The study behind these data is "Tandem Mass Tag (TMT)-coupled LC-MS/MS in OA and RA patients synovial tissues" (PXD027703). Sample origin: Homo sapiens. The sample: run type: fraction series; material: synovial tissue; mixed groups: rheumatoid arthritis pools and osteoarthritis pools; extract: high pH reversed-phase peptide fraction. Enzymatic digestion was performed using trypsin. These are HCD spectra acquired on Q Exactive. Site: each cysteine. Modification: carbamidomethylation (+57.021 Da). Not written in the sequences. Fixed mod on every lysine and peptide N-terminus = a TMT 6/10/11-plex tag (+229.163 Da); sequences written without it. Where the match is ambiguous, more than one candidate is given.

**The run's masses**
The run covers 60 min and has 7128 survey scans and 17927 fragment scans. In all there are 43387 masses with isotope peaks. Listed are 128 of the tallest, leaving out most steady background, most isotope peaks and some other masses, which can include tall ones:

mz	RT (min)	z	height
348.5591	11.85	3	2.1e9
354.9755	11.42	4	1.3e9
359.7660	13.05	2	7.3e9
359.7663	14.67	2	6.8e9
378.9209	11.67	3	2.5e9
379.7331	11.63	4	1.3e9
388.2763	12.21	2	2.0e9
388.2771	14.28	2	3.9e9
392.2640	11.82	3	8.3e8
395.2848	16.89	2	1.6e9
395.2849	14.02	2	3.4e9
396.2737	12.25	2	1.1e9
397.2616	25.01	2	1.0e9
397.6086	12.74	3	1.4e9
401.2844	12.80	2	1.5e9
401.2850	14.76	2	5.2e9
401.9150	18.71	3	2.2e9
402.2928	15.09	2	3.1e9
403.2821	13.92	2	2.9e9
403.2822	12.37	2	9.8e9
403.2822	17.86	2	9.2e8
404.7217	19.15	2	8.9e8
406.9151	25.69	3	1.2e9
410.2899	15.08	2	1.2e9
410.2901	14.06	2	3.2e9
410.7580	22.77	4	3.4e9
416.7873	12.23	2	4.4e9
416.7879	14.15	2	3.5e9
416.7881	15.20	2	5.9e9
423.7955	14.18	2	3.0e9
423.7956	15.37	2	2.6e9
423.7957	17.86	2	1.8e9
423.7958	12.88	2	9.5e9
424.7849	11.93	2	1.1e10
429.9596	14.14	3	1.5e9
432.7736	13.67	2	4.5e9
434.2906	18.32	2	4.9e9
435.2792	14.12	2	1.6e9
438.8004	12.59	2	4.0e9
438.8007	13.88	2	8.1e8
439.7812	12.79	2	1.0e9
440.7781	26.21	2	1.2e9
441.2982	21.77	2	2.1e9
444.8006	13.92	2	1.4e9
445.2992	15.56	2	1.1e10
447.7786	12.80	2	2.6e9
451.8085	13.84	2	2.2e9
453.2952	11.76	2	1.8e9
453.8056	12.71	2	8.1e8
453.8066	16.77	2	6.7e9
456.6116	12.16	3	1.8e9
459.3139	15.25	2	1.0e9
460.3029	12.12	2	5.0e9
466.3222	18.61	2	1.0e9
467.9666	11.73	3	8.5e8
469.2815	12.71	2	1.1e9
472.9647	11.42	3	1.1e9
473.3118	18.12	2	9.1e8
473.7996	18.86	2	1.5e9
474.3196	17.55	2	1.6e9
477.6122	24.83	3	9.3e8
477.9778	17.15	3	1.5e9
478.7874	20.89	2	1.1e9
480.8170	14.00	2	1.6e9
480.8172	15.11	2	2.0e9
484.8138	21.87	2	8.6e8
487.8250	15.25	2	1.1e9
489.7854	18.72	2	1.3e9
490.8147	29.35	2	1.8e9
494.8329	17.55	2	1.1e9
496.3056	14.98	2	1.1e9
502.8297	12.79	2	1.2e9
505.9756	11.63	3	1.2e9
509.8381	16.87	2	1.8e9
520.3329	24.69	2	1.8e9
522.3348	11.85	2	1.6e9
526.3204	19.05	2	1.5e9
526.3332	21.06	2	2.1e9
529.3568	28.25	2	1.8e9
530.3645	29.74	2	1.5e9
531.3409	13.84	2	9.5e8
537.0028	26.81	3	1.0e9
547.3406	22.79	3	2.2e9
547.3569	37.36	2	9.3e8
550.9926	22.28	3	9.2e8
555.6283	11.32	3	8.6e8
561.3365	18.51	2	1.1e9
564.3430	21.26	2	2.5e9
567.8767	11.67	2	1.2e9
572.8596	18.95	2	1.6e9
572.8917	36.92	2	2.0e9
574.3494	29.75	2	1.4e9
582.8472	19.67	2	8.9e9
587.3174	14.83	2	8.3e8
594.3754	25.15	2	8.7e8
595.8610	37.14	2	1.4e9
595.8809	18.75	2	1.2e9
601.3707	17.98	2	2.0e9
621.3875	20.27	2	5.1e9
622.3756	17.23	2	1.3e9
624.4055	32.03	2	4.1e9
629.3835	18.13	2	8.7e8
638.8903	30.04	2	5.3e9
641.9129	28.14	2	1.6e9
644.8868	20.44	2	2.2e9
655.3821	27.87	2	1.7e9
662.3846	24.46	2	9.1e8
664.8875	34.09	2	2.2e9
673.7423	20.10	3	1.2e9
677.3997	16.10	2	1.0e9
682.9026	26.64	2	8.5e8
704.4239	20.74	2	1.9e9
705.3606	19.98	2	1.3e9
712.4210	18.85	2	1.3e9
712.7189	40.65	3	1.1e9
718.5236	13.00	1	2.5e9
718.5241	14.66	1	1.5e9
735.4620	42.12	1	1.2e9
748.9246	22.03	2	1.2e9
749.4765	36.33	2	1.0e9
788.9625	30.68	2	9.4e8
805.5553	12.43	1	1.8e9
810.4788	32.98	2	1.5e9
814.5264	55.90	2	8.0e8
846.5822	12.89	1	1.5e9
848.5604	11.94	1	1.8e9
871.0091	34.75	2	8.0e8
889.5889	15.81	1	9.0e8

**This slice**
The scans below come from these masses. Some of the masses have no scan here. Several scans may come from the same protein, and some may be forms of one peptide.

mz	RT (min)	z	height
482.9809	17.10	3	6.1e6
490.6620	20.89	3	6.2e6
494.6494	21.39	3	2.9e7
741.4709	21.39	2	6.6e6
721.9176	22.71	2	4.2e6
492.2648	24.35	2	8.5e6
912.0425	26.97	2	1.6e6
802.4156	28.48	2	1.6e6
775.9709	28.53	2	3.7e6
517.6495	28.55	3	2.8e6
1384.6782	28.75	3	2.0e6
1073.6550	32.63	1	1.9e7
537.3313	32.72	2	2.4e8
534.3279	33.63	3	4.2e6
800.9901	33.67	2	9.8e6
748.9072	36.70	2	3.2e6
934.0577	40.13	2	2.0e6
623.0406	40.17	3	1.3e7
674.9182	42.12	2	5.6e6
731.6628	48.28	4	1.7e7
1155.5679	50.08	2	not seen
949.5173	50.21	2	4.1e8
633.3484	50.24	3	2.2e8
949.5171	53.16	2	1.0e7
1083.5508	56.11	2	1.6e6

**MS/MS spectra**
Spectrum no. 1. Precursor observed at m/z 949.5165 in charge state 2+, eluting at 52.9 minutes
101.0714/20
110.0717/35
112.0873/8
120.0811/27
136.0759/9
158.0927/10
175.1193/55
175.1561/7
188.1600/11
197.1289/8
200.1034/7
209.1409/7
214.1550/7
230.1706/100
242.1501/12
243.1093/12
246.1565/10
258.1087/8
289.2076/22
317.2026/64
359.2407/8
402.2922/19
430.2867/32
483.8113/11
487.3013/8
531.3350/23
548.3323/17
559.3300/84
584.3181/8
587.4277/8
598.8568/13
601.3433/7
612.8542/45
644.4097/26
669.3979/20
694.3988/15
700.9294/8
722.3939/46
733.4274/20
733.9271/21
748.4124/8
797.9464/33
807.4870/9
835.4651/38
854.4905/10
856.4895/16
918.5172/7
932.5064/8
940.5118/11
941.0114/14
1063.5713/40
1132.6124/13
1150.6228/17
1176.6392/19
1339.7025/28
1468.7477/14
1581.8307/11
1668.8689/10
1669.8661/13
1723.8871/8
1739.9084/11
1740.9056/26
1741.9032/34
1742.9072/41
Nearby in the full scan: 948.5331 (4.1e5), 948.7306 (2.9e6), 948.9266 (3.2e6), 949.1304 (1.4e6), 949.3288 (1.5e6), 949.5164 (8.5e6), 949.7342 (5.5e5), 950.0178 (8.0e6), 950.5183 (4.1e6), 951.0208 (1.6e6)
Proposed sequence: SLEYLDLSFNQIAR
Confidence: near certain
From: Lumican (LUM, P51884)
Assignments:
101.0714/20 = Imm-Q
110.0717/35 = none
112.0873/8 = Imm-R-NH3
120.0811/27 = Imm-F
136.0759/9 = Imm-Y
158.0927/10 = y1-NH3
175.1193/55 = y1
175.1561/7 = none
188.1600/11 = none
197.1289/8 = none
200.1034/7 = none
209.1409/7 = none
214.1550/7 = internal QI-CO
230.1706/100 = tag ion
242.1501/12 = internal QI
243.1093/12 = internal NQ
246.1565/10 = y2
258.1087/8 = none
289.2076/22 = a1
317.2026/64 = b1
359.2407/8 = y3
402.2922/19 = a2
430.2867/32 = b2
483.8113/11 = none
487.3013/8 = y4
531.3350/23 = a3
548.3323/17 = none
559.3300/84 = b3
584.3181/8 = y5-NH3
587.4277/8 = none
598.8568/13 = none
601.3433/7 = y5
612.8542/45 = none
644.4097/26 = none
669.3979/20 = none
694.3988/15 = a4
700.9294/8 = none
722.3939/46 = b4
733.4274/20 = none
733.9271/21 = none
748.4124/8 = y6
797.9464/33 = none
807.4870/9 = none
835.4651/38 = none
854.4905/10 = none
856.4895/16 = none
918.5172/7 = none
932.5064/8 = none
940.5118/11 = precursor-H2O²⁺
941.0114/14 = precursor-NH3²⁺
1063.5713/40 = none
1132.6124/13 = b8-H2O
1150.6228/17 = b8
1176.6392/19 = y10
1339.7025/28 = y11
1468.7477/14 = y12
1581.8307/11 = y13
1668.8689/10 = none
1669.8661/13 = none
1723.8871/8 = none
1739.9084/11 = none
1740.9056/26 = none
1741.9032/34 = none
1742.9072/41 = none

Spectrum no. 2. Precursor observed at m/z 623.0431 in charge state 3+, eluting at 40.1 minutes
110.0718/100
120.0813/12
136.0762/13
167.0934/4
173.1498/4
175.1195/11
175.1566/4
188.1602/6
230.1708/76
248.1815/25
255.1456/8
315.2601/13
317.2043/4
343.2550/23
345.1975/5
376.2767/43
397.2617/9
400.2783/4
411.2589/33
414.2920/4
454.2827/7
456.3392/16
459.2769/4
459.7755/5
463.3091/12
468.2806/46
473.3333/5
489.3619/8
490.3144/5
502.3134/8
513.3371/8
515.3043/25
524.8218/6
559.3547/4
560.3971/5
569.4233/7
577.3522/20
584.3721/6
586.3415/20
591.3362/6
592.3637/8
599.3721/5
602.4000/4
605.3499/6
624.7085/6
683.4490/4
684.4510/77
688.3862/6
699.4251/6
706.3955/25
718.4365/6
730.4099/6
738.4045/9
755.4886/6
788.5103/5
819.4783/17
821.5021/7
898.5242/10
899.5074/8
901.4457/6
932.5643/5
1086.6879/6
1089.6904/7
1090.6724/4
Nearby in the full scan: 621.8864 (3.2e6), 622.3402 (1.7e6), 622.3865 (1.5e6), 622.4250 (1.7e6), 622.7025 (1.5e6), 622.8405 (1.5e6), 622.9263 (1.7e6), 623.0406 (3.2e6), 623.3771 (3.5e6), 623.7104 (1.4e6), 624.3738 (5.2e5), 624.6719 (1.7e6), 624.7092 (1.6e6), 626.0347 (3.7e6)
Proposed sequence: LILDHNLLENSK
Confidence: near certain
From: Lumican (LUM, P51884)
Assignments:
110.0718/100 = Imm-H
120.0813/12 = none
136.0762/13 = none
167.0934/4 = none
173.1498/4 = none
175.1195/11 = none
175.1566/4 = none
188.1602/6 = none
230.1708/76 = tag ion
248.1815/25 = none
255.1456/8 = none
315.2601/13 = a1
317.2043/4 = none
343.2550/23 = b1
345.1975/5 = none
376.2767/43 = y1
397.2617/9 = none
400.2783/4 = none
411.2589/33 = b5²⁺
414.2920/4 = none
454.2827/7 = none
456.3392/16 = b2
459.2769/4 = b6-H2O²⁺
459.7755/5 = none
463.3091/12 = y2
468.2806/46 = b6²⁺
473.3333/5 = none
489.3619/8 = none
490.3144/5 = none
502.3134/8 = none
513.3371/8 = none
515.3043/25 = none
524.8218/6 = b7²⁺
559.3547/4 = none
560.3971/5 = none
569.4233/7 = b3
577.3522/20 = y3
584.3721/6 = none
586.3415/20 = none
591.3362/6 = none
592.3637/8 = none
599.3721/5 = none
602.4000/4 = none
605.3499/6 = none
624.7085/6 = none
683.4490/4 = none
684.4510/77 = b4
688.3862/6 = y4-H2O
699.4251/6 = none
706.3955/25 = y4
718.4365/6 = none
730.4099/6 = none
738.4045/9 = none
755.4886/6 = none
788.5103/5 = none
819.4783/17 = y5
821.5021/7 = none
898.5242/10 = none
899.5074/8 = none
901.4457/6 = none
932.5643/5 = y6
1086.6879/6 = none
1089.6904/7 = none
1090.6724/4 = none

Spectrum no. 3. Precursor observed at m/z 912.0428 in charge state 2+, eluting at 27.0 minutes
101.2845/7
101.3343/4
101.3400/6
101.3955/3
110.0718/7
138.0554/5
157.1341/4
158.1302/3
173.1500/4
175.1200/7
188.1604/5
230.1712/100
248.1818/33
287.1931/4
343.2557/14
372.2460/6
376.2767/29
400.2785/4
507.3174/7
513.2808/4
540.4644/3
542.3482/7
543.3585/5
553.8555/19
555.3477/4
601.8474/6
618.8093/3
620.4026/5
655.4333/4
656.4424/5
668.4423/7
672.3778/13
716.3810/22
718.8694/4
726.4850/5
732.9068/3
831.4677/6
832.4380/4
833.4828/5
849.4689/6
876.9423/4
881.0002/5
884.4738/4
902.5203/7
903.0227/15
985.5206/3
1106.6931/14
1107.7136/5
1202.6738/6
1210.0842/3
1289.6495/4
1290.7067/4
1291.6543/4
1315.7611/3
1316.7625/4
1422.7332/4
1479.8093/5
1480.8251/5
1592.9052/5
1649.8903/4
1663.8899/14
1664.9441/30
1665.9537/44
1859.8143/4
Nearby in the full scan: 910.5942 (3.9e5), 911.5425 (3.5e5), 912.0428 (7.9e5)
Proposed sequence: LGSNDKEIMK with an M+1 precursor
Confidence: near certain
From: Tubulointerstitial nephritis antigen-like (TINAGL1, Q9GZM7)
Assignments:
101.2845/7 = none
101.3343/4 = none
101.3400/6 = none
101.3955/3 = none
110.0718/7 = none
138.0554/5 = none
157.1341/4 = none
158.1302/3 = none
173.1500/4 = none
175.1200/7 = none
188.1604/5 = none
230.1712/100 = tag ion
248.1818/33 = none
287.1931/4 = none
343.2557/14 = b1
372.2460/6 = none
376.2767/29 = y1
400.2785/4 = b2
507.3174/7 = y2
513.2808/4 = none
540.4644/3 = none
542.3482/7 = none
543.3585/5 = none
553.8555/19 = y5²⁺
555.3477/4 = none
601.8474/6 = b7²⁺
618.8093/3 = none
620.4026/5 = y3
655.4333/4 = none
656.4424/5 = none
668.4423/7 = none
672.3778/13 = none
716.3810/22 = b5
718.8694/4 = none
726.4850/5 = none
732.9068/3 = none
831.4677/6 = none
832.4380/4 = none
833.4828/5 = none
849.4689/6 = none
876.9423/4 = none
881.0002/5 = none
884.4738/4 = none
902.5203/7 = precursor-H2O²⁺
903.0227/15 = precursor-NH3²⁺
985.5206/3 = none
1106.6931/14 = y5
1107.7136/5 = none
1202.6738/6 = b7
1210.0842/3 = none
1289.6495/4 = none
1290.7067/4 = none
1291.6543/4 = none
1315.7611/3 = b8
1316.7625/4 = b8 13C
1422.7332/4 = none
1479.8093/5 = y9
1480.8251/5 = y9 13C
1592.9052/5 = none
1649.8903/4 = none
1663.8899/14 = none
1664.9441/30 = none
1665.9537/44 = none
1859.8143/4 = none

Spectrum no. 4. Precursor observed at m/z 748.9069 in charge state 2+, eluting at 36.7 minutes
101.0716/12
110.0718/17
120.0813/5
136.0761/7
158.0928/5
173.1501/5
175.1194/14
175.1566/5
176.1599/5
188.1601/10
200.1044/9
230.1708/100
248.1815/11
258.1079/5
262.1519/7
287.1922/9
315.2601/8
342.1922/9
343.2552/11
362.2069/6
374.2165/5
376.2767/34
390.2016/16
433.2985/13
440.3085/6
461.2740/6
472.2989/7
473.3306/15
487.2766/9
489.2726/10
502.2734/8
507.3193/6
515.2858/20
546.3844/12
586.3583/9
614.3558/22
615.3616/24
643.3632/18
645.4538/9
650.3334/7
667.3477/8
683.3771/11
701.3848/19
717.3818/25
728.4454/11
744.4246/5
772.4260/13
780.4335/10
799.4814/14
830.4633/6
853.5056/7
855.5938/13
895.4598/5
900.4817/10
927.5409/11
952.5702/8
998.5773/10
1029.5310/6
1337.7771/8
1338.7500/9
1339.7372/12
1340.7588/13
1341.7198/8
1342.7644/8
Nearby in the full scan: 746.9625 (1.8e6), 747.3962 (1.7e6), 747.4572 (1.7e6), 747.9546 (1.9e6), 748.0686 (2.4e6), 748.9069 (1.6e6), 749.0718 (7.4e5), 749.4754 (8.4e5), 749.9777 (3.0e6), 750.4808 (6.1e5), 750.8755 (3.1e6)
Proposed sequence: CVIDICMK
Confidence: near certain
From: Eukaryotic translation initiation factor 3 subunit D (EIF3D, O15371)
Assignments:
101.0716/12 = none
110.0718/17 = none
120.0813/5 = none
136.0761/7 = none
158.0928/5 = none
173.1501/5 = none
175.1194/14 = none
175.1566/5 = none
176.1599/5 = none
188.1601/10 = none
200.1044/9 = none
230.1708/100 = tag ion
248.1815/11 = none
258.1079/5 = none
262.1519/7 = none
287.1922/9 = none
315.2601/8 = none
342.1922/9 = none
343.2552/11 = none
362.2069/6 = a1
374.2165/5 = none
376.2767/34 = y1
390.2016/16 = b1
433.2985/13 = none
440.3085/6 = none
461.2740/6 = a2
472.2989/7 = none
473.3306/15 = none
487.2766/9 = none
489.2726/10 = b2
502.2734/8 = none
507.3193/6 = y2
515.2858/20 = none
546.3844/12 = none
586.3583/9 = none
614.3558/22 = none
615.3616/24 = none
643.3632/18 = none
645.4538/9 = none
650.3334/7 = none
667.3477/8 = y3
683.3771/11 = none
701.3848/19 = none
717.3818/25 = b4
728.4454/11 = none
744.4246/5 = none
772.4260/13 = none
780.4335/10 = y4
799.4814/14 = none
830.4633/6 = b5
853.5056/7 = none
855.5938/13 = none
895.4598/5 = y5
900.4817/10 = none
927.5409/11 = none
952.5702/8 = none
998.5773/10 = none
1029.5310/6 = none
1337.7771/8 = none
1338.7500/9 = none
1339.7372/12 = none
1340.7588/13 = none
1341.7198/8 = none
1342.7644/8 = none
Likely also present: GPMVSAQESQAQAILQQAR/3 at m/z 748.07, with 175.12 is y1, 374.22 is y3, 502.27 is y4, 515.29 is b3, 614.36 is b4, 615.36 is y5, 701.38 is b5, 728.45 is y6, 772.43 is b6, 799.48 is y7, 900.48 is b7, 927.54 is y8, 998.58 is y9, 1029.53 is b8

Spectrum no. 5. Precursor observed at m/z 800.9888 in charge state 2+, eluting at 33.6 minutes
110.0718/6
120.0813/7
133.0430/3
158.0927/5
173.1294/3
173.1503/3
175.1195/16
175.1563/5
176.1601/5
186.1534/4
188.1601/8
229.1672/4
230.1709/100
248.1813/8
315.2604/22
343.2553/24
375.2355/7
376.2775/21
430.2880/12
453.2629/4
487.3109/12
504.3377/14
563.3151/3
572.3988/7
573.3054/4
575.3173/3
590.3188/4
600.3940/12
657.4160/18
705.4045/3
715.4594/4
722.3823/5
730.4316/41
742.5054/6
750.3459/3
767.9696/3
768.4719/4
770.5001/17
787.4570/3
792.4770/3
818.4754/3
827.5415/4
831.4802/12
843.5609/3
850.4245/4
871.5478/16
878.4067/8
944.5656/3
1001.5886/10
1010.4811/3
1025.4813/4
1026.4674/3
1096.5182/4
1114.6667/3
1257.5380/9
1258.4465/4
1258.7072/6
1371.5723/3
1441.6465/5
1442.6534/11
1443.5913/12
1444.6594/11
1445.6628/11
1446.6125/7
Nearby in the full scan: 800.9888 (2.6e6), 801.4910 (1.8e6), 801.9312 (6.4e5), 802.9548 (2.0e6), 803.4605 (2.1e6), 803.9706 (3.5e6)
Proposed sequence: ISGLGLTPEQK
Confidence: near certain
From: Apoptosis-inducing factor 1, mitochondrial (AIFM1, O95831)
Assignments:
110.0718/6 = none
120.0813/7 = none
133.0430/3 = none
158.0927/5 = none
173.1294/3 = none
173.1503/3 = none
175.1195/16 = none
175.1563/5 = none
176.1601/5 = none
186.1534/4 = none
188.1601/8 = none
229.1672/4 = none
230.1709/100 = tag ion
248.1813/8 = none
315.2604/22 = a1
343.2553/24 = b1
375.2355/7 = none
376.2775/21 = y1
430.2880/12 = b2
453.2629/4 = none
487.3109/12 = b3
504.3377/14 = y2
563.3151/3 = none
572.3988/7 = a4
573.3054/4 = none
575.3173/3 = none
590.3188/4 = none
600.3940/12 = b4
657.4160/18 = b5
705.4045/3 = none
715.4594/4 = none
722.3823/5 = none
730.4316/41 = y4
742.5054/6 = a6
750.3459/3 = none
767.9696/3 = none
768.4719/4 = none
770.5001/17 = b6
787.4570/3 = none
792.4770/3 = precursor-NH3²⁺
818.4754/3 = none
827.5415/4 = none
831.4802/12 = y5
843.5609/3 = none
850.4245/4 = none
871.5478/16 = b7
878.4067/8 = none
944.5656/3 = y6
1001.5886/10 = y7
1010.4811/3 = none
1025.4813/4 = none
1026.4674/3 = none
1096.5182/4 = none
1114.6667/3 = y8
1257.5380/9 = none
1258.4465/4 = none
1258.7072/6 = none
1371.5723/3 = none
1441.6465/5 = none
1442.6534/11 = none
1443.5913/12 = none
1444.6594/11 = none
1445.6628/11 = none
1446.6125/7 = none

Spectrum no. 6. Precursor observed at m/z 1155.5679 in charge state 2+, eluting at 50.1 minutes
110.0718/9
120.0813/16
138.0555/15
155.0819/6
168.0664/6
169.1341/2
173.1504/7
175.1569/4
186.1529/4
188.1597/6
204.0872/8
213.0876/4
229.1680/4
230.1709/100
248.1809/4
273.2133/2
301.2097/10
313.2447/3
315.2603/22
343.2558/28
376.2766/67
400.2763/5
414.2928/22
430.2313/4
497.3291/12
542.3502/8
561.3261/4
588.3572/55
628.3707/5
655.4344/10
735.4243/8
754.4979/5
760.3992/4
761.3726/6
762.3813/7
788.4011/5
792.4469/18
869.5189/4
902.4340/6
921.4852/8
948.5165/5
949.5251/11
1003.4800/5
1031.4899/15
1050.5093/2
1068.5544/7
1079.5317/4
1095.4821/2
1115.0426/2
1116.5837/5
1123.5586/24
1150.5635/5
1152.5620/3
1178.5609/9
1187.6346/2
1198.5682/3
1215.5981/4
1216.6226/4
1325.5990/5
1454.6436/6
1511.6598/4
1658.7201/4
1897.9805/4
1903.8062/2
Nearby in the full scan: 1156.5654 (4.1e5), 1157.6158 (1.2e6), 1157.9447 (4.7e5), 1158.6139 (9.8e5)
Proposed sequence: IAM(+15.99)MCNEFFEGFPDK
Confidence: very likely
From: Protein S100-A4 (S100A4, P26447)
Assignments:
110.0718/9 = none
120.0813/16 = Imm-F
138.0555/15 = none
155.0819/6 = none
168.0664/6 = none
169.1341/2 = none
173.1504/7 = none
175.1569/4 = none
186.1529/4 = none
188.1597/6 = none
204.0872/8 = none
213.0876/4 = none
229.1680/4 = none
230.1709/100 = tag ion
248.1809/4 = none
273.2133/2 = none
301.2097/10 = none
313.2447/3 = none
315.2603/22 = a1
343.2558/28 = b1
376.2766/67 = y1
400.2763/5 = none
414.2928/22 = b2
430.2313/4 = none
497.3291/12 = b3-CH4SO
542.3502/8 = none
561.3261/4 = b3
588.3572/55 = y3
628.3707/5 = b4-CH4SO
655.4344/10 = none
735.4243/8 = y4
754.4979/5 = none
760.3992/4 = none
761.3726/6 = none
762.3813/7 = none
788.4011/5 = b5-CH4SO
792.4469/18 = y5
869.5189/4 = none
902.4340/6 = none
921.4852/8 = y6
948.5165/5 = none
949.5251/11 = none
1003.4800/5 = none
1031.4899/15 = b7-CH4SO
1050.5093/2 = none
1068.5544/7 = y7
1079.5317/4 = none
1095.4821/2 = b7
1115.0426/2 = none
1116.5837/5 = none
1123.5586/24 = precursor-CH4SO²⁺
1150.5635/5 = none
1152.5620/3 = none
1178.5609/9 = b8-CH4SO
1187.6346/2 = none
1198.5682/3 = none
1215.5981/4 = none
1216.6226/4 = none
1325.5990/5 = none
1454.6436/6 = none
1511.6598/4 = none
1658.7201/4 = none
1897.9805/4 = none
1903.8062/2 = none

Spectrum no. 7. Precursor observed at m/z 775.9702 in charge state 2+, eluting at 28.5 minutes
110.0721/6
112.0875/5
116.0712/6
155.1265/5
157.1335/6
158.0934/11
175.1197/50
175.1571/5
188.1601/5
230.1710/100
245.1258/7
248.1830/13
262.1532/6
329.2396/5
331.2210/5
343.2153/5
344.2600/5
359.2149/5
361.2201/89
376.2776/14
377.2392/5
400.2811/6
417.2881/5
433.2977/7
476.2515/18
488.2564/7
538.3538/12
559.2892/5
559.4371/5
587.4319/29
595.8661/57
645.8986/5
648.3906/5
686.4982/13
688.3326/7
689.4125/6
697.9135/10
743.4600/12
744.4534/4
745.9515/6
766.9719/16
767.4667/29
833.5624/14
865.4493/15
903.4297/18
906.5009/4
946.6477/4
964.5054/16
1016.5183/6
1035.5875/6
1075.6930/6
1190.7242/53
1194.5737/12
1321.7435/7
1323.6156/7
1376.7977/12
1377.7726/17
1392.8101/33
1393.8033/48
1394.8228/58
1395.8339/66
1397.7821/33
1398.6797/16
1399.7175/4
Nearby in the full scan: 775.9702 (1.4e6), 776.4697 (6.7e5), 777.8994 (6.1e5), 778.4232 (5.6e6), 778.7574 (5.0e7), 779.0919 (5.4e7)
Proposed sequence: KVFIEDVSR
Confidence: near certain
From: Argininosuccinate synthase (ASS1, P00966)
Assignments:
110.0721/6 = none
112.0875/5 = Imm-R-NH3
116.0712/6 = none
155.1265/5 = none
157.1335/6 = none
158.0934/11 = y1-NH3
175.1197/50 = y1
175.1571/5 = none
188.1601/5 = none
230.1710/100 = tag ion
245.1258/7 = y2-NH3
248.1830/13 = none
262.1532/6 = y2
329.2396/5 = none
331.2210/5 = none
343.2153/5 = y3-H2O
344.2600/5 = none
359.2149/5 = none
361.2201/89 = y3
376.2776/14 = none
377.2392/5 = none
400.2811/6 = none
417.2881/5 = none
433.2977/7 = none
476.2515/18 = y4
488.2564/7 = none
538.3538/12 = b5²⁺
559.2892/5 = none
559.4371/5 = a1
587.4319/29 = b1
595.8661/57 = b6²⁺
645.8986/5 = none
648.3906/5 = none
686.4982/13 = b2
688.3326/7 = none
689.4125/6 = none
697.9135/10 = none
743.4600/12 = none
744.4534/4 = none
745.9515/6 = none
766.9719/16 = precursor-H2O²⁺
767.4667/29 = precursor-NH3²⁺
833.5624/14 = b3
865.4493/15 = y7
903.4297/18 = none
906.5009/4 = none
946.6477/4 = b4
964.5054/16 = y8
1016.5183/6 = none
1035.5875/6 = none
1075.6930/6 = b5
1190.7242/53 = b6
1194.5737/12 = none
1321.7435/7 = none
1323.6156/7 = none
1376.7977/12 = b8
1377.7726/17 = none
1392.8101/33 = none
1393.8033/48 = none
1394.8228/58 = none
1395.8339/66 = none
1397.7821/33 = none
1398.6797/16 = none
1399.7175/4 = none

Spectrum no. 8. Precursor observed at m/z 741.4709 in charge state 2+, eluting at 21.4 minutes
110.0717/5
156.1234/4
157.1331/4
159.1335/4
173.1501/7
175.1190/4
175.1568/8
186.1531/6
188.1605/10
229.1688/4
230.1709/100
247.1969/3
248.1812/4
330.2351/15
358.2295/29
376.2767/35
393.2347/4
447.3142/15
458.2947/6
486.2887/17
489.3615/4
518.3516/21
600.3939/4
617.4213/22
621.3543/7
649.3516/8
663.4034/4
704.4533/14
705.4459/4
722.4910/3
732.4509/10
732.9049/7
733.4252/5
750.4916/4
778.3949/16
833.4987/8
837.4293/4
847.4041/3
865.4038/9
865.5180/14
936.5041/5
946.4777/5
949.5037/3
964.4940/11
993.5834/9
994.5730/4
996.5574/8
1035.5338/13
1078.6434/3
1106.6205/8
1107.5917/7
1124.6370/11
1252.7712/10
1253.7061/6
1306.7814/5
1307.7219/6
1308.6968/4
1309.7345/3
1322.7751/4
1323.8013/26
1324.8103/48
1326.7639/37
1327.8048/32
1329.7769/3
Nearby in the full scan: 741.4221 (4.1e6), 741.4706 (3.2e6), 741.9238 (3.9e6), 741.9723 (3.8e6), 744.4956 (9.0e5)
Proposed sequence: YKN(+0.98)IGAK
Confidence: near certain
From: 60 kDa heat shock protein, mitochondrial (HSPD1, P10809)
Assignments:
110.0717/5 = none
156.1234/4 = none
157.1331/4 = none
159.1335/4 = none
173.1501/7 = none
175.1190/4 = none
175.1568/8 = none
186.1531/6 = none
188.1605/10 = none
229.1688/4 = none
230.1709/100 = tag ion
247.1969/3 = none
248.1812/4 = none
330.2351/15 = none
358.2295/29 = none
376.2767/35 = y1
393.2347/4 = b1
447.3142/15 = y2
458.2947/6 = none
486.2887/17 = none
489.3615/4 = none
518.3516/21 = none
600.3939/4 = y4-NH3
617.4213/22 = y4
621.3543/7 = none
649.3516/8 = none
663.4034/4 = none
704.4533/14 = none
705.4459/4 = none
722.4910/3 = a2
732.4509/10 = y5
732.9049/7 = none
733.4252/5 = none
750.4916/4 = b2
778.3949/16 = none
833.4987/8 = none
837.4293/4 = none
847.4041/3 = none
865.4038/9 = none
865.5180/14 = b3
936.5041/5 = none
946.4777/5 = none
949.5037/3 = none
964.4940/11 = none
993.5834/9 = none
994.5730/4 = none
996.5574/8 = none
1035.5338/13 = none
1078.6434/3 = none
1106.6205/8 = none
1107.5917/7 = none
1124.6370/11 = none
1252.7712/10 = none
1253.7061/6 = none
1306.7814/5 = none
1307.7219/6 = none
1308.6968/4 = none
1309.7345/3 = none
1322.7751/4 = none
1323.8013/26 = none
1324.8103/48 = none
1326.7639/37 = none
1327.8048/32 = none
1329.7769/3 = none

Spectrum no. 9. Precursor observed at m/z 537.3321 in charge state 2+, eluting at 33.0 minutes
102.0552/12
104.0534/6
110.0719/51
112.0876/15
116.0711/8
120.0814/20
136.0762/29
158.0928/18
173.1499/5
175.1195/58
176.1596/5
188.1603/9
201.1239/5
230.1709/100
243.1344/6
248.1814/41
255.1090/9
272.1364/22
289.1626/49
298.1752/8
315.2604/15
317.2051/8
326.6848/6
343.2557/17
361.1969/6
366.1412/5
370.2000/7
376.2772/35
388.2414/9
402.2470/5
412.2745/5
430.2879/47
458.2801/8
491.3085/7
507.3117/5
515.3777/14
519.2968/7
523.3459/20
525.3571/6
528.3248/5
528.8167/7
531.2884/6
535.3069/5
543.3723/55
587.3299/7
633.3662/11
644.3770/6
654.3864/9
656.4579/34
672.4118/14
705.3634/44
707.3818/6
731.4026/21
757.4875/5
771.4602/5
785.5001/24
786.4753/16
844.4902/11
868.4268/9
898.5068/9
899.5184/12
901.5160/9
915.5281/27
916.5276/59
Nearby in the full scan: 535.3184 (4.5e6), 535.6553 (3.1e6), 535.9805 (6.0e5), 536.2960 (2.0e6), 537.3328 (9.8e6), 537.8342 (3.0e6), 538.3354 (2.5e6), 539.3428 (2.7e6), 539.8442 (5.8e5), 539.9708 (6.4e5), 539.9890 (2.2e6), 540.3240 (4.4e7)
Proposed sequence: LSILENR
Confidence: near certain
From: Laminin subunit alpha-5 (LAMA5, O15230)
Assignments:
102.0552/12 = Imm-E
104.0534/6 = none
110.0719/51 = none
112.0876/15 = Imm-R-NH3
116.0711/8 = none
120.0814/20 = none
136.0762/29 = none
158.0928/18 = y1-NH3
173.1499/5 = none
175.1195/58 = y1
176.1596/5 = none
188.1603/9 = none
201.1239/5 = none
230.1709/100 = tag ion
243.1344/6 = none
248.1814/41 = none
255.1090/9 = none
272.1364/22 = y2-NH3
289.1626/49 = y2
298.1752/8 = none
315.2604/15 = a1
317.2051/8 = none
326.6848/6 = none
343.2557/17 = b1
361.1969/6 = none
366.1412/5 = none
370.2000/7 = none
376.2772/35 = none
388.2414/9 = none
402.2470/5 = none
412.2745/5 = b2-H2O
430.2879/47 = b2
458.2801/8 = none
491.3085/7 = none
507.3117/5 = none
515.3777/14 = a3
519.2968/7 = none
523.3459/20 = none
525.3571/6 = b3-H2O
528.3248/5 = precursor-H2O²⁺
528.8167/7 = precursor-NH3²⁺
531.2884/6 = y4
535.3069/5 = none
543.3723/55 = b3
587.3299/7 = none
633.3662/11 = none
644.3770/6 = y5
654.3864/9 = none
656.4579/34 = b4
672.4118/14 = none
705.3634/44 = none
707.3818/6 = none
731.4026/21 = y6
757.4875/5 = none
771.4602/5 = none
785.5001/24 = b5
786.4753/16 = none
844.4902/11 = none
868.4268/9 = none
898.5068/9 = none
899.5184/12 = none
901.5160/9 = none
915.5281/27 = none
916.5276/59 = none

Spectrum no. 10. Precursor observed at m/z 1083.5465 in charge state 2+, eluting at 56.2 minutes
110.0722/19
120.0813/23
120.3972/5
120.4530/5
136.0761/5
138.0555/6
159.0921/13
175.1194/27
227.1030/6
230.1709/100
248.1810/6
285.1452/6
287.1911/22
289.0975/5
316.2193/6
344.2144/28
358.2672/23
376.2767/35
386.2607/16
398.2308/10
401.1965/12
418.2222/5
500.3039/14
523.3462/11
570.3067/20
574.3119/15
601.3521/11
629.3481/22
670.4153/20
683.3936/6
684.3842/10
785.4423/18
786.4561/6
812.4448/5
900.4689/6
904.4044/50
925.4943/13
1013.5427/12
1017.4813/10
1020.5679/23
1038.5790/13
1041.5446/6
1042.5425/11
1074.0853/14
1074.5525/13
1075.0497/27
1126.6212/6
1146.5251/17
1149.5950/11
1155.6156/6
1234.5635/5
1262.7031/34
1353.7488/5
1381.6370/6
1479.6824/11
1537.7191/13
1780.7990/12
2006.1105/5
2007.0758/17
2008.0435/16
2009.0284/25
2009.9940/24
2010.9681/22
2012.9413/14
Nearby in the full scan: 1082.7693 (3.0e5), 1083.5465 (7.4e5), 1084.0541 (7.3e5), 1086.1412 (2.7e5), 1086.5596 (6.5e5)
Proposed sequence: GVNECDIESFVLGVWGR
Confidence: near certain
From: Tubulointerstitial nephritis antigen-like (TINAGL1, Q9GZM7)
Assignments:
110.0722/19 = none
120.0813/23 = Imm-F
120.3972/5 = none
120.4530/5 = none
136.0761/5 = none
138.0555/6 = none
159.0921/13 = Imm-W
175.1194/27 = y1
227.1030/6 = none
230.1709/100 = tag ion
248.1810/6 = none
285.1452/6 = none
287.1911/22 = b1
289.0975/5 = none
316.2193/6 = none
344.2144/28 = none
358.2672/23 = a2
376.2767/35 = none
386.2607/16 = b2
398.2308/10 = none
401.1965/12 = y3-NH3
418.2222/5 = y3
500.3039/14 = b3
523.3462/11 = none
570.3067/20 = none
574.3119/15 = y5
601.3521/11 = a4
629.3481/22 = b4
670.4153/20 = none
683.3936/6 = none
684.3842/10 = none
785.4423/18 = none
786.4561/6 = y7
812.4448/5 = none
900.4689/6 = none
904.4044/50 = b6
925.4943/13 = none
1013.5427/12 = none
1017.4813/10 = b7
1020.5679/23 = y9
1038.5790/13 = none
1041.5446/6 = none
1042.5425/11 = none
1074.0853/14 = none
1074.5525/13 = precursor-H2O²⁺
1075.0497/27 = precursor-NH3²⁺
1126.6212/6 = none
1146.5251/17 = b8
1149.5950/11 = y10
1155.6156/6 = none
1234.5635/5 = none
1262.7031/34 = y11
1353.7488/5 = none
1381.6370/6 = none
1479.6824/11 = b11
1537.7191/13 = y13
1780.7990/12 = y15
2006.1105/5 = none
2007.0758/17 = none
2008.0435/16 = none
2009.0284/25 = none
2009.9940/24 = none
2010.9681/22 = none
2012.9413/14 = none

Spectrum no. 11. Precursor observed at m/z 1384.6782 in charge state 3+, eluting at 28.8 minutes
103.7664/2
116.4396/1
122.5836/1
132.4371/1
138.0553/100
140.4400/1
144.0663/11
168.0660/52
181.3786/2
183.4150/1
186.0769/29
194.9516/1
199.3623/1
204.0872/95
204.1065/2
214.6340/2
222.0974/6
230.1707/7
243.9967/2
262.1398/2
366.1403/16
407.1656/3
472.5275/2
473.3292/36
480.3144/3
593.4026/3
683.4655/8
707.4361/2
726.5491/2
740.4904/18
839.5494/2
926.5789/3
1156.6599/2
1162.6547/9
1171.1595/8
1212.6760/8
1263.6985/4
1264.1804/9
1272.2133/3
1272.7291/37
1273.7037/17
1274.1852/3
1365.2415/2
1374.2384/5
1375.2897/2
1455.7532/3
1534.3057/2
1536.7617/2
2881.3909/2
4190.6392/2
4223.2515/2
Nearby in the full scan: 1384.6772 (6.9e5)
Proposed sequence: LHINHNNLTESVGPLPK with an N-glycan of about 1810 Da, composition not settled, taking the precursor as the M+1 isotope peak
Confidence: very likely
From: Lumican (LUM, P51884)
Assignments:
103.7664/2 = none
116.4396/1 = none
122.5836/1 = none
132.4371/1 = none
138.0553/100 = ox HexNAc fragment
140.4400/1 = none
144.0663/11 = ox HexNAc fragment
168.0660/52 = ox HexNAc-2H2O
181.3786/2 = none
183.4150/1 = none
186.0769/29 = ox HexNAc-H2O
194.9516/1 = none
199.3623/1 = none
204.0872/95 = ox HexNAc
204.1065/2 = none
214.6340/2 = none
222.0974/6 = none
230.1707/7 = tag ion
243.9967/2 = none
262.1398/2 = none
366.1403/16 = ox HexHexNAc
407.1656/3 = none
472.5275/2 = none
473.3292/36 = y2
480.3144/3 = b2
593.4026/3 = b3
683.4655/8 = y4
707.4361/2 = b4
726.5491/2 = none
740.4904/18 = y5
839.5494/2 = y6
926.5789/3 = y7
1156.6599/2 = y9
1162.6547/9 = none
1171.1595/8 = Y0²⁺
1212.6760/8 = none
1263.6985/4 = none
1264.1804/9 = none
1272.2133/3 = none
1272.7291/37 = Y1²⁺
1273.7037/17 = none
1274.1852/3 = none
1365.2415/2 = none
1374.2384/5 = Y2²⁺
1375.2897/2 = none
1455.7532/3 = none
1534.3057/2 = none
1536.7617/2 = none
2881.3909/2 = none
4190.6392/2 = none
4223.2515/2 = none

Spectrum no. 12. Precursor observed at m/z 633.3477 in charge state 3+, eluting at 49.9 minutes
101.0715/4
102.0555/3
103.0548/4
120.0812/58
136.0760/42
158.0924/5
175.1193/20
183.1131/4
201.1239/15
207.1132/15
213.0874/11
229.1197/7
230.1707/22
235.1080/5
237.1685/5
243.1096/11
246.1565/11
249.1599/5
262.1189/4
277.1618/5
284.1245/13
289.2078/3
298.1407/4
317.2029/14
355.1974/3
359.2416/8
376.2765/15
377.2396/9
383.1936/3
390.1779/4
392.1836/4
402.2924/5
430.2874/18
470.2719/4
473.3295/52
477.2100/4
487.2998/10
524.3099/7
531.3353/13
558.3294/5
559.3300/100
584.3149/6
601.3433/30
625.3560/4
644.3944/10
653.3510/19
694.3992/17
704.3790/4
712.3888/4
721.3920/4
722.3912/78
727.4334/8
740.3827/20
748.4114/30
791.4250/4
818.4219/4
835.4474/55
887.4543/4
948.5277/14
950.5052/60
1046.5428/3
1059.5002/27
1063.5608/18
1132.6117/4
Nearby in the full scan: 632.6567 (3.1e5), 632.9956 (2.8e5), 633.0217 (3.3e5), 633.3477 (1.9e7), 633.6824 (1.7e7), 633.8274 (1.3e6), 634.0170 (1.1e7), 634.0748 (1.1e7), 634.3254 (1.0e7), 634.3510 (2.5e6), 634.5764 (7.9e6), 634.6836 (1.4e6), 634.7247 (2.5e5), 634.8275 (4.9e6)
The same neutral mass as scan 1, in a different charge state, but 3 min earlier. The peaks in common include that scan's b3, b4, y1, y2, y3, y4, y5 and y6.
Proposed sequence: SLEYLDLSFNQIAR
Confidence: near certain
From: Lumican (LUM, P51884)
Assignments:
101.0715/4 = Imm-Q
102.0555/3 = Imm-E
103.0548/4 = none
120.0812/58 = Imm-F
136.0760/42 = Imm-Y
158.0924/5 = y1-NH3
175.1193/20 = y1
183.1131/4 = internal LS-H2O
201.1239/15 = internal LS
207.1132/15 = internal SF-CO
213.0874/11 = none
229.1197/7 = internal LD
230.1707/22 = tag ion
235.1080/5 = internal SF
237.1685/5 = none
243.1096/11 = internal NQ
246.1565/11 = y2
249.1599/5 = none
262.1189/4 = internal FN
277.1618/5 = none
284.1245/13 = none
289.2078/3 = a1
298.1407/4 = none
317.2029/14 = b1
355.1974/3 = none
359.2416/8 = y3
376.2765/15 = none
377.2396/9 = none
383.1936/3 = none
390.1779/4 = internal FNQ
392.1836/4 = internal YLD
402.2924/5 = a2
430.2874/18 = b2
470.2719/4 = y4-NH3
473.3295/52 = none
477.2100/4 = internal SFNQ
487.2998/10 = y4
524.3099/7 = none
531.3353/13 = a3
558.3294/5 = none
559.3300/100 = b3
584.3149/6 = y5-NH3
601.3433/30 = y5
625.3560/4 = none
644.3944/10 = none
653.3510/19 = none
694.3992/17 = a4
704.3790/4 = b4-H2O
712.3888/4 = none
721.3920/4 = none
722.3912/78 = b4
727.4334/8 = none
740.3827/20 = none
748.4114/30 = y6
791.4250/4 = y13²⁺
818.4219/4 = y7-NH3
835.4474/55 = y7
887.4543/4 = none
948.5277/14 = y8
950.5052/60 = b6
1046.5428/3 = none
1059.5002/27 = none
1063.5608/18 = y9
1132.6117/4 = b8-H2O

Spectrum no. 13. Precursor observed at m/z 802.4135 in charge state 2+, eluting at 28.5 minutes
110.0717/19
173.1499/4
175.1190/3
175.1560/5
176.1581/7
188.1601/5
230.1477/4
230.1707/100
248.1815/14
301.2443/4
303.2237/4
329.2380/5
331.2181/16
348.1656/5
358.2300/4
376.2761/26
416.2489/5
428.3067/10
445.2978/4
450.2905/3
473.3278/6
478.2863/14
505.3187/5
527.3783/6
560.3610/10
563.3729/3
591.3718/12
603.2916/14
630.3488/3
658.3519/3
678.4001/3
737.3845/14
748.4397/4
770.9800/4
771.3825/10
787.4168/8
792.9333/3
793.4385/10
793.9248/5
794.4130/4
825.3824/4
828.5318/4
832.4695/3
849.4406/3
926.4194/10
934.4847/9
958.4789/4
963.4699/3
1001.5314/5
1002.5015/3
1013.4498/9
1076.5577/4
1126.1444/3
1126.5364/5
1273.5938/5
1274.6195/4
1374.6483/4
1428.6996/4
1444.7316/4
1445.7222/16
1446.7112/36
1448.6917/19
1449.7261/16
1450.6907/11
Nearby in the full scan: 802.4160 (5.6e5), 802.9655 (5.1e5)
Proposed sequence: TFLSTCCEK
Confidence: near certain
From: Proto-oncogene vav (VAV1, P15498)
Assignments:
110.0717/19 = none
173.1499/4 = none
175.1190/3 = none
175.1560/5 = none
176.1581/7 = none
188.1601/5 = none
230.1477/4 = none
230.1707/100 = tag ion
248.1815/14 = none
301.2443/4 = none
303.2237/4 = a1
329.2380/5 = none
331.2181/16 = b1
348.1656/5 = none
358.2300/4 = none
376.2761/26 = y1
416.2489/5 = none
428.3067/10 = none
445.2978/4 = none
450.2905/3 = a2
473.3278/6 = none
478.2863/14 = b2
505.3187/5 = y2
527.3783/6 = none
560.3610/10 = none
563.3729/3 = a3
591.3718/12 = b3
603.2916/14 = none
630.3488/3 = none
658.3519/3 = none
678.4001/3 = b4
737.3845/14 = none
748.4397/4 = none
770.9800/4 = none
771.3825/10 = none
787.4168/8 = none
792.9333/3 = none
793.4385/10 = none
793.9248/5 = none
794.4130/4 = none
825.3824/4 = y4
828.5318/4 = none
832.4695/3 = none
849.4406/3 = none
926.4194/10 = y5
934.4847/9 = none
958.4789/4 = none
963.4699/3 = none
1001.5314/5 = none
1002.5015/3 = none
1013.4498/9 = y6
1076.5577/4 = none
1126.1444/3 = none
1126.5364/5 = y7
1273.5938/5 = y8
1274.6195/4 = none
1374.6483/4 = none
1428.6996/4 = none
1444.7316/4 = none
1445.7222/16 = none
1446.7112/36 = none
1448.6917/19 = none
1449.7261/16 = none
1450.6907/11 = none

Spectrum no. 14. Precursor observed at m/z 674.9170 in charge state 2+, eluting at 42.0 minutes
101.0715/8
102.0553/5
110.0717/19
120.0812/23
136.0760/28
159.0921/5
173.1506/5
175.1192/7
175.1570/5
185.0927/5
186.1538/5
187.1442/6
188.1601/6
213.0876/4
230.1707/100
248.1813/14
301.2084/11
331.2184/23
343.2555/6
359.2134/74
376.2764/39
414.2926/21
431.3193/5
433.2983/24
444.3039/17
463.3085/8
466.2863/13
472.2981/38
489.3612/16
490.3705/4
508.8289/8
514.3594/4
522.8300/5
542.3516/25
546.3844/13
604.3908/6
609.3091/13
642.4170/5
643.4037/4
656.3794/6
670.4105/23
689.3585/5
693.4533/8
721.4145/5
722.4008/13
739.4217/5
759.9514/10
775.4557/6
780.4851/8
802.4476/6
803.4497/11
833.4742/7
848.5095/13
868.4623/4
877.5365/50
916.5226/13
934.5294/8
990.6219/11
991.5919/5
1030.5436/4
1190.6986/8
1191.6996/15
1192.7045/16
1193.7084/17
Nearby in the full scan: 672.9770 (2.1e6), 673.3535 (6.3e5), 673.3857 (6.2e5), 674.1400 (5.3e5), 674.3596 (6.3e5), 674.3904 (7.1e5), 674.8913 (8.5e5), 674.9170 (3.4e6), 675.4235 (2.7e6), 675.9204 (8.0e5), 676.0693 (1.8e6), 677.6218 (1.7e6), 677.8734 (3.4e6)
Proposed sequence: ELPSFLGK
Confidence: near certain
From: Protein S100-A4 (S100A4, P26447)
Assignments:
101.0715/8 = none
102.0553/5 = Imm-E
110.0717/19 = none
120.0812/23 = Imm-F
136.0760/28 = none
159.0921/5 = none
173.1506/5 = none
175.1192/7 = none
175.1570/5 = none
185.0927/5 = none
186.1538/5 = none
187.1442/6 = none
188.1601/6 = none
213.0876/4 = none
230.1707/100 = tag ion
248.1813/14 = none
301.2084/11 = none
331.2184/23 = a1
343.2555/6 = none
359.2134/74 = b1
376.2764/39 = y1
414.2926/21 = none
431.3193/5 = none
433.2983/24 = y2
444.3039/17 = a2
463.3085/8 = none
466.2863/13 = none
472.2981/38 = b2
489.3612/16 = none
490.3705/4 = none
508.8289/8 = none
514.3594/4 = none
522.8300/5 = none
542.3516/25 = none
546.3844/13 = y3
604.3908/6 = none
609.3091/13 = none
642.4170/5 = none
643.4037/4 = none
656.3794/6 = b4
670.4105/23 = none
689.3585/5 = none
693.4533/8 = y4
721.4145/5 = none
722.4008/13 = none
739.4217/5 = none
759.9514/10 = none
775.4557/6 = a5
780.4851/8 = y5
802.4476/6 = none
803.4497/11 = b5
833.4742/7 = none
848.5095/13 = none
868.4623/4 = none
877.5365/50 = y6
916.5226/13 = none
934.5294/8 = none
990.6219/11 = y7
991.5919/5 = none
1030.5436/4 = none
1190.6986/8 = none
1191.6996/15 = none
1192.7045/16 = none
1193.7084/17 = none

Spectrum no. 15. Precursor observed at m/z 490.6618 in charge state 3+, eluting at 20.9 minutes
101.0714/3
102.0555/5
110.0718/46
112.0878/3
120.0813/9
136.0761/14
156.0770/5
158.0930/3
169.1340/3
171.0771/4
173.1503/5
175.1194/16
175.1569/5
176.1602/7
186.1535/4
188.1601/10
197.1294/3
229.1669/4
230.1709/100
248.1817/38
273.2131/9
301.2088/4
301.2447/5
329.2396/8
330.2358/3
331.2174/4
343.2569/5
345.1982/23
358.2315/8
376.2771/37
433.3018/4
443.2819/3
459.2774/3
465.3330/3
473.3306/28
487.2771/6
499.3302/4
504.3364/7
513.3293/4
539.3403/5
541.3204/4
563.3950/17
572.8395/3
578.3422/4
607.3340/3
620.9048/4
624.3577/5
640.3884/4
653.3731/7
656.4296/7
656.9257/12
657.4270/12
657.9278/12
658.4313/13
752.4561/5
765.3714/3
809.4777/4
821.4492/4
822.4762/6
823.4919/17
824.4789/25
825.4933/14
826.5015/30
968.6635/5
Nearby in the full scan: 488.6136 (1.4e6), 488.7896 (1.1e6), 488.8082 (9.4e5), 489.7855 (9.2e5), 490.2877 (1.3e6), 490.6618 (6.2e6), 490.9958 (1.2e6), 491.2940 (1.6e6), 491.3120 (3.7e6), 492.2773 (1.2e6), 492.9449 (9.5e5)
Proposed sequence: DPVVKPK
Confidence: very likely
From: ATP-dependent RNA helicase DHX8 (DHX8, Q14562) (or a close relative)
Assignments:
101.0714/3 = none
102.0555/5 = none
110.0718/46 = none
112.0878/3 = none
120.0813/9 = none
136.0761/14 = none
156.0770/5 = none
158.0930/3 = none
169.1340/3 = none
171.0771/4 = none
173.1503/5 = none
175.1194/16 = none
175.1569/5 = none
176.1602/7 = none
186.1535/4 = none
188.1601/10 = none
197.1294/3 = none
229.1669/4 = none
230.1709/100 = tag ion
248.1817/38 = none
273.2131/9 = none
301.2088/4 = none
301.2447/5 = none
329.2396/8 = none
330.2358/3 = none
331.2174/4 = none
343.2569/5 = none
345.1982/23 = b1
358.2315/8 = none
376.2771/37 = y1
433.3018/4 = none
443.2819/3 = none
459.2774/3 = none
465.3330/3 = y4²⁺
473.3306/28 = y2
487.2771/6 = none
499.3302/4 = b5²⁺
504.3364/7 = none
513.3293/4 = a3
539.3403/5 = b6-NH3²⁺
541.3204/4 = b3
563.3950/17 = y6²⁺
572.8395/3 = none
578.3422/4 = none
607.3340/3 = none
620.9048/4 = none
624.3577/5 = none
640.3884/4 = b4
653.3731/7 = none
656.4296/7 = none
656.9257/12 = none
657.4270/12 = none
657.9278/12 = none
658.4313/13 = none
752.4561/5 = none
765.3714/3 = none
809.4777/4 = none
821.4492/4 = none
822.4762/6 = none
823.4919/17 = none
824.4789/25 = none
825.4933/14 = none
826.5015/30 = none
968.6635/5 = none

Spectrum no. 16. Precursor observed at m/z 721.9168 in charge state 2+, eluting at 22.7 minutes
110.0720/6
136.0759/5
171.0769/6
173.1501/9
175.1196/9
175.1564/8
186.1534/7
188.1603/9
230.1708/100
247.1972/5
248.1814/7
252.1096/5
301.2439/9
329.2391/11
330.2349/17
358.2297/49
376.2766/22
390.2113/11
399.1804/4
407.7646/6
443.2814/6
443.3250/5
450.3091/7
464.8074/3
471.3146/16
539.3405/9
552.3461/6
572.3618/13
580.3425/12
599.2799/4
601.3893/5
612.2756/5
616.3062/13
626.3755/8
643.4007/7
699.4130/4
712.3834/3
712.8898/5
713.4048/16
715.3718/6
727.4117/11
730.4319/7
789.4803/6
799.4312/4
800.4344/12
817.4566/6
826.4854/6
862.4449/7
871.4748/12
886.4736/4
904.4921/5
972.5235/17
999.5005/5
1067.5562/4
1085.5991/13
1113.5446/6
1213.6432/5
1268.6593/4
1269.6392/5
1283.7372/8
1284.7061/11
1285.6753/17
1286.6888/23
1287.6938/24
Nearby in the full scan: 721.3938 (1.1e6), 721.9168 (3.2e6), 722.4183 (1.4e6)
Proposed sequence: QITASSSYK
Confidence: near certain
From: Lactadherin (MFGE8, Q08431)
Assignments:
110.0720/6 = none
136.0759/5 = Imm-Y
171.0769/6 = none
173.1501/9 = none
175.1196/9 = none
175.1564/8 = none
186.1534/7 = none
188.1603/9 = none
230.1708/100 = tag ion
247.1972/5 = none
248.1814/7 = none
252.1096/5 = none
301.2439/9 = none
329.2391/11 = none
330.2349/17 = a1
358.2297/49 = b1
376.2766/22 = y1
390.2113/11 = none
399.1804/4 = none
407.7646/6 = none
443.2814/6 = none
443.3250/5 = none
450.3091/7 = none
464.8074/3 = none
471.3146/16 = b2
539.3405/9 = y2
552.3461/6 = none
572.3618/13 = b3
580.3425/12 = none
599.2799/4 = none
601.3893/5 = none
612.2756/5 = none
616.3062/13 = none
626.3755/8 = y3
643.4007/7 = b4
699.4130/4 = none
712.3834/3 = none
712.8898/5 = none
713.4048/16 = y4
715.3718/6 = none
727.4117/11 = none
730.4319/7 = b5
789.4803/6 = none
799.4312/4 = none
800.4344/12 = y5
817.4566/6 = b6
826.4854/6 = none
862.4449/7 = none
871.4748/12 = y6
886.4736/4 = none
904.4921/5 = b7
972.5235/17 = y7
999.5005/5 = none
1067.5562/4 = b8
1085.5991/13 = y8
1113.5446/6 = none
1213.6432/5 = none
1268.6593/4 = none
1269.6392/5 = none
1283.7372/8 = none
1284.7061/11 = none
1285.6753/17 = none
1286.6888/23 = none
1287.6938/24 = none
Likely also present: VNHFVPEAGSR/2 at m/z 721.39, with 175.12 is y1, 390.21 is y4, 443.28 is b2, 580.34 is b3, 616.31 is y6, 715.37 is y7, 727.41 is b4, 862.44 is y8, 999.50 is y9, 1113.54 is y10

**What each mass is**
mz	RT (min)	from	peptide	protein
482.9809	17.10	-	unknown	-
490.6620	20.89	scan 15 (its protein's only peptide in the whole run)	DPVVKPK	DHX8 (or a close relative) (rests on one peptide)
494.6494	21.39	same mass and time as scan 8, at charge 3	YKN(+0.98)IGAK	HSPD1
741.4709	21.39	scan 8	YKN(+0.98)IGAK	HSPD1
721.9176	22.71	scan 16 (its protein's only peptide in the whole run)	QITASSSYK	MFGE8 (rests on one peptide)
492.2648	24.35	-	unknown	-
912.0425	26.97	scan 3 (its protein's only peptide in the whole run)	LGSNDKEIMK with an M+1 precursor	TINAGL1 (rests on one peptide)
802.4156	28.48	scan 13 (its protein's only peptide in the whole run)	TFLSTCCEK	VAV1 (rests on one peptide)
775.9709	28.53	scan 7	KVFIEDVSR	ASS1
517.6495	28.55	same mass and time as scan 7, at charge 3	KVFIEDVSR	ASS1
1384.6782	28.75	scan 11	LHINHNNLTESVGPLPK plus an N-glycan near 1810 Da; its composition is open, taking the precursor as the M+1 isotope peak	LUM
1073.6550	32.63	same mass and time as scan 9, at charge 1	LSILENR	LAMA5
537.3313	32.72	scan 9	LSILENR	LAMA5
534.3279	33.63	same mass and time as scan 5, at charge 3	ISGLGLTPEQK	AIFM1
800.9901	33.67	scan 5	ISGLGLTPEQK	AIFM1
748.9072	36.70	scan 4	CVIDICMK	EIF3D
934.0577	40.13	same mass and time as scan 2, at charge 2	LILDHNLLENSK	LUM
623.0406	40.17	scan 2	LILDHNLLENSK	LUM
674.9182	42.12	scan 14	ELPSFLGK	S100A4
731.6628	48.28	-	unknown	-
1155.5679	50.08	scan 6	IAM(+15.99)MCNEFFEGFPDK	S100A4
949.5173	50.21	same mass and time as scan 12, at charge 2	SLEYLDLSFNQIAR	LUM
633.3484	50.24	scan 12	SLEYLDLSFNQIAR	LUM
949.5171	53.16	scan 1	SLEYLDLSFNQIAR	LUM
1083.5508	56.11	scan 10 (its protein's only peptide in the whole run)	GVNECDIESFVLGVWGR	TINAGL1 (rests on one peptide)

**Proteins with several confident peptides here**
- Scans 1, 2, 11 and 12: 3 peptides of Lumican (LUM, P51884). These scans cover residues 95-106, 121-137 and 185-198 of its 338 residues.
- Scans 3 and 10: 2 peptides of Tubulointerstitial nephritis antigen-like (TINAGL1, Q9GZM7). These scans cover residues 346-355 and 442-458 of its 467 residues.
- Scans 6 and 14: 2 peptides of Protein S100-A4 (S100A4, P26447). These scans cover residues 41-48 and 82-96 of its 101 residues.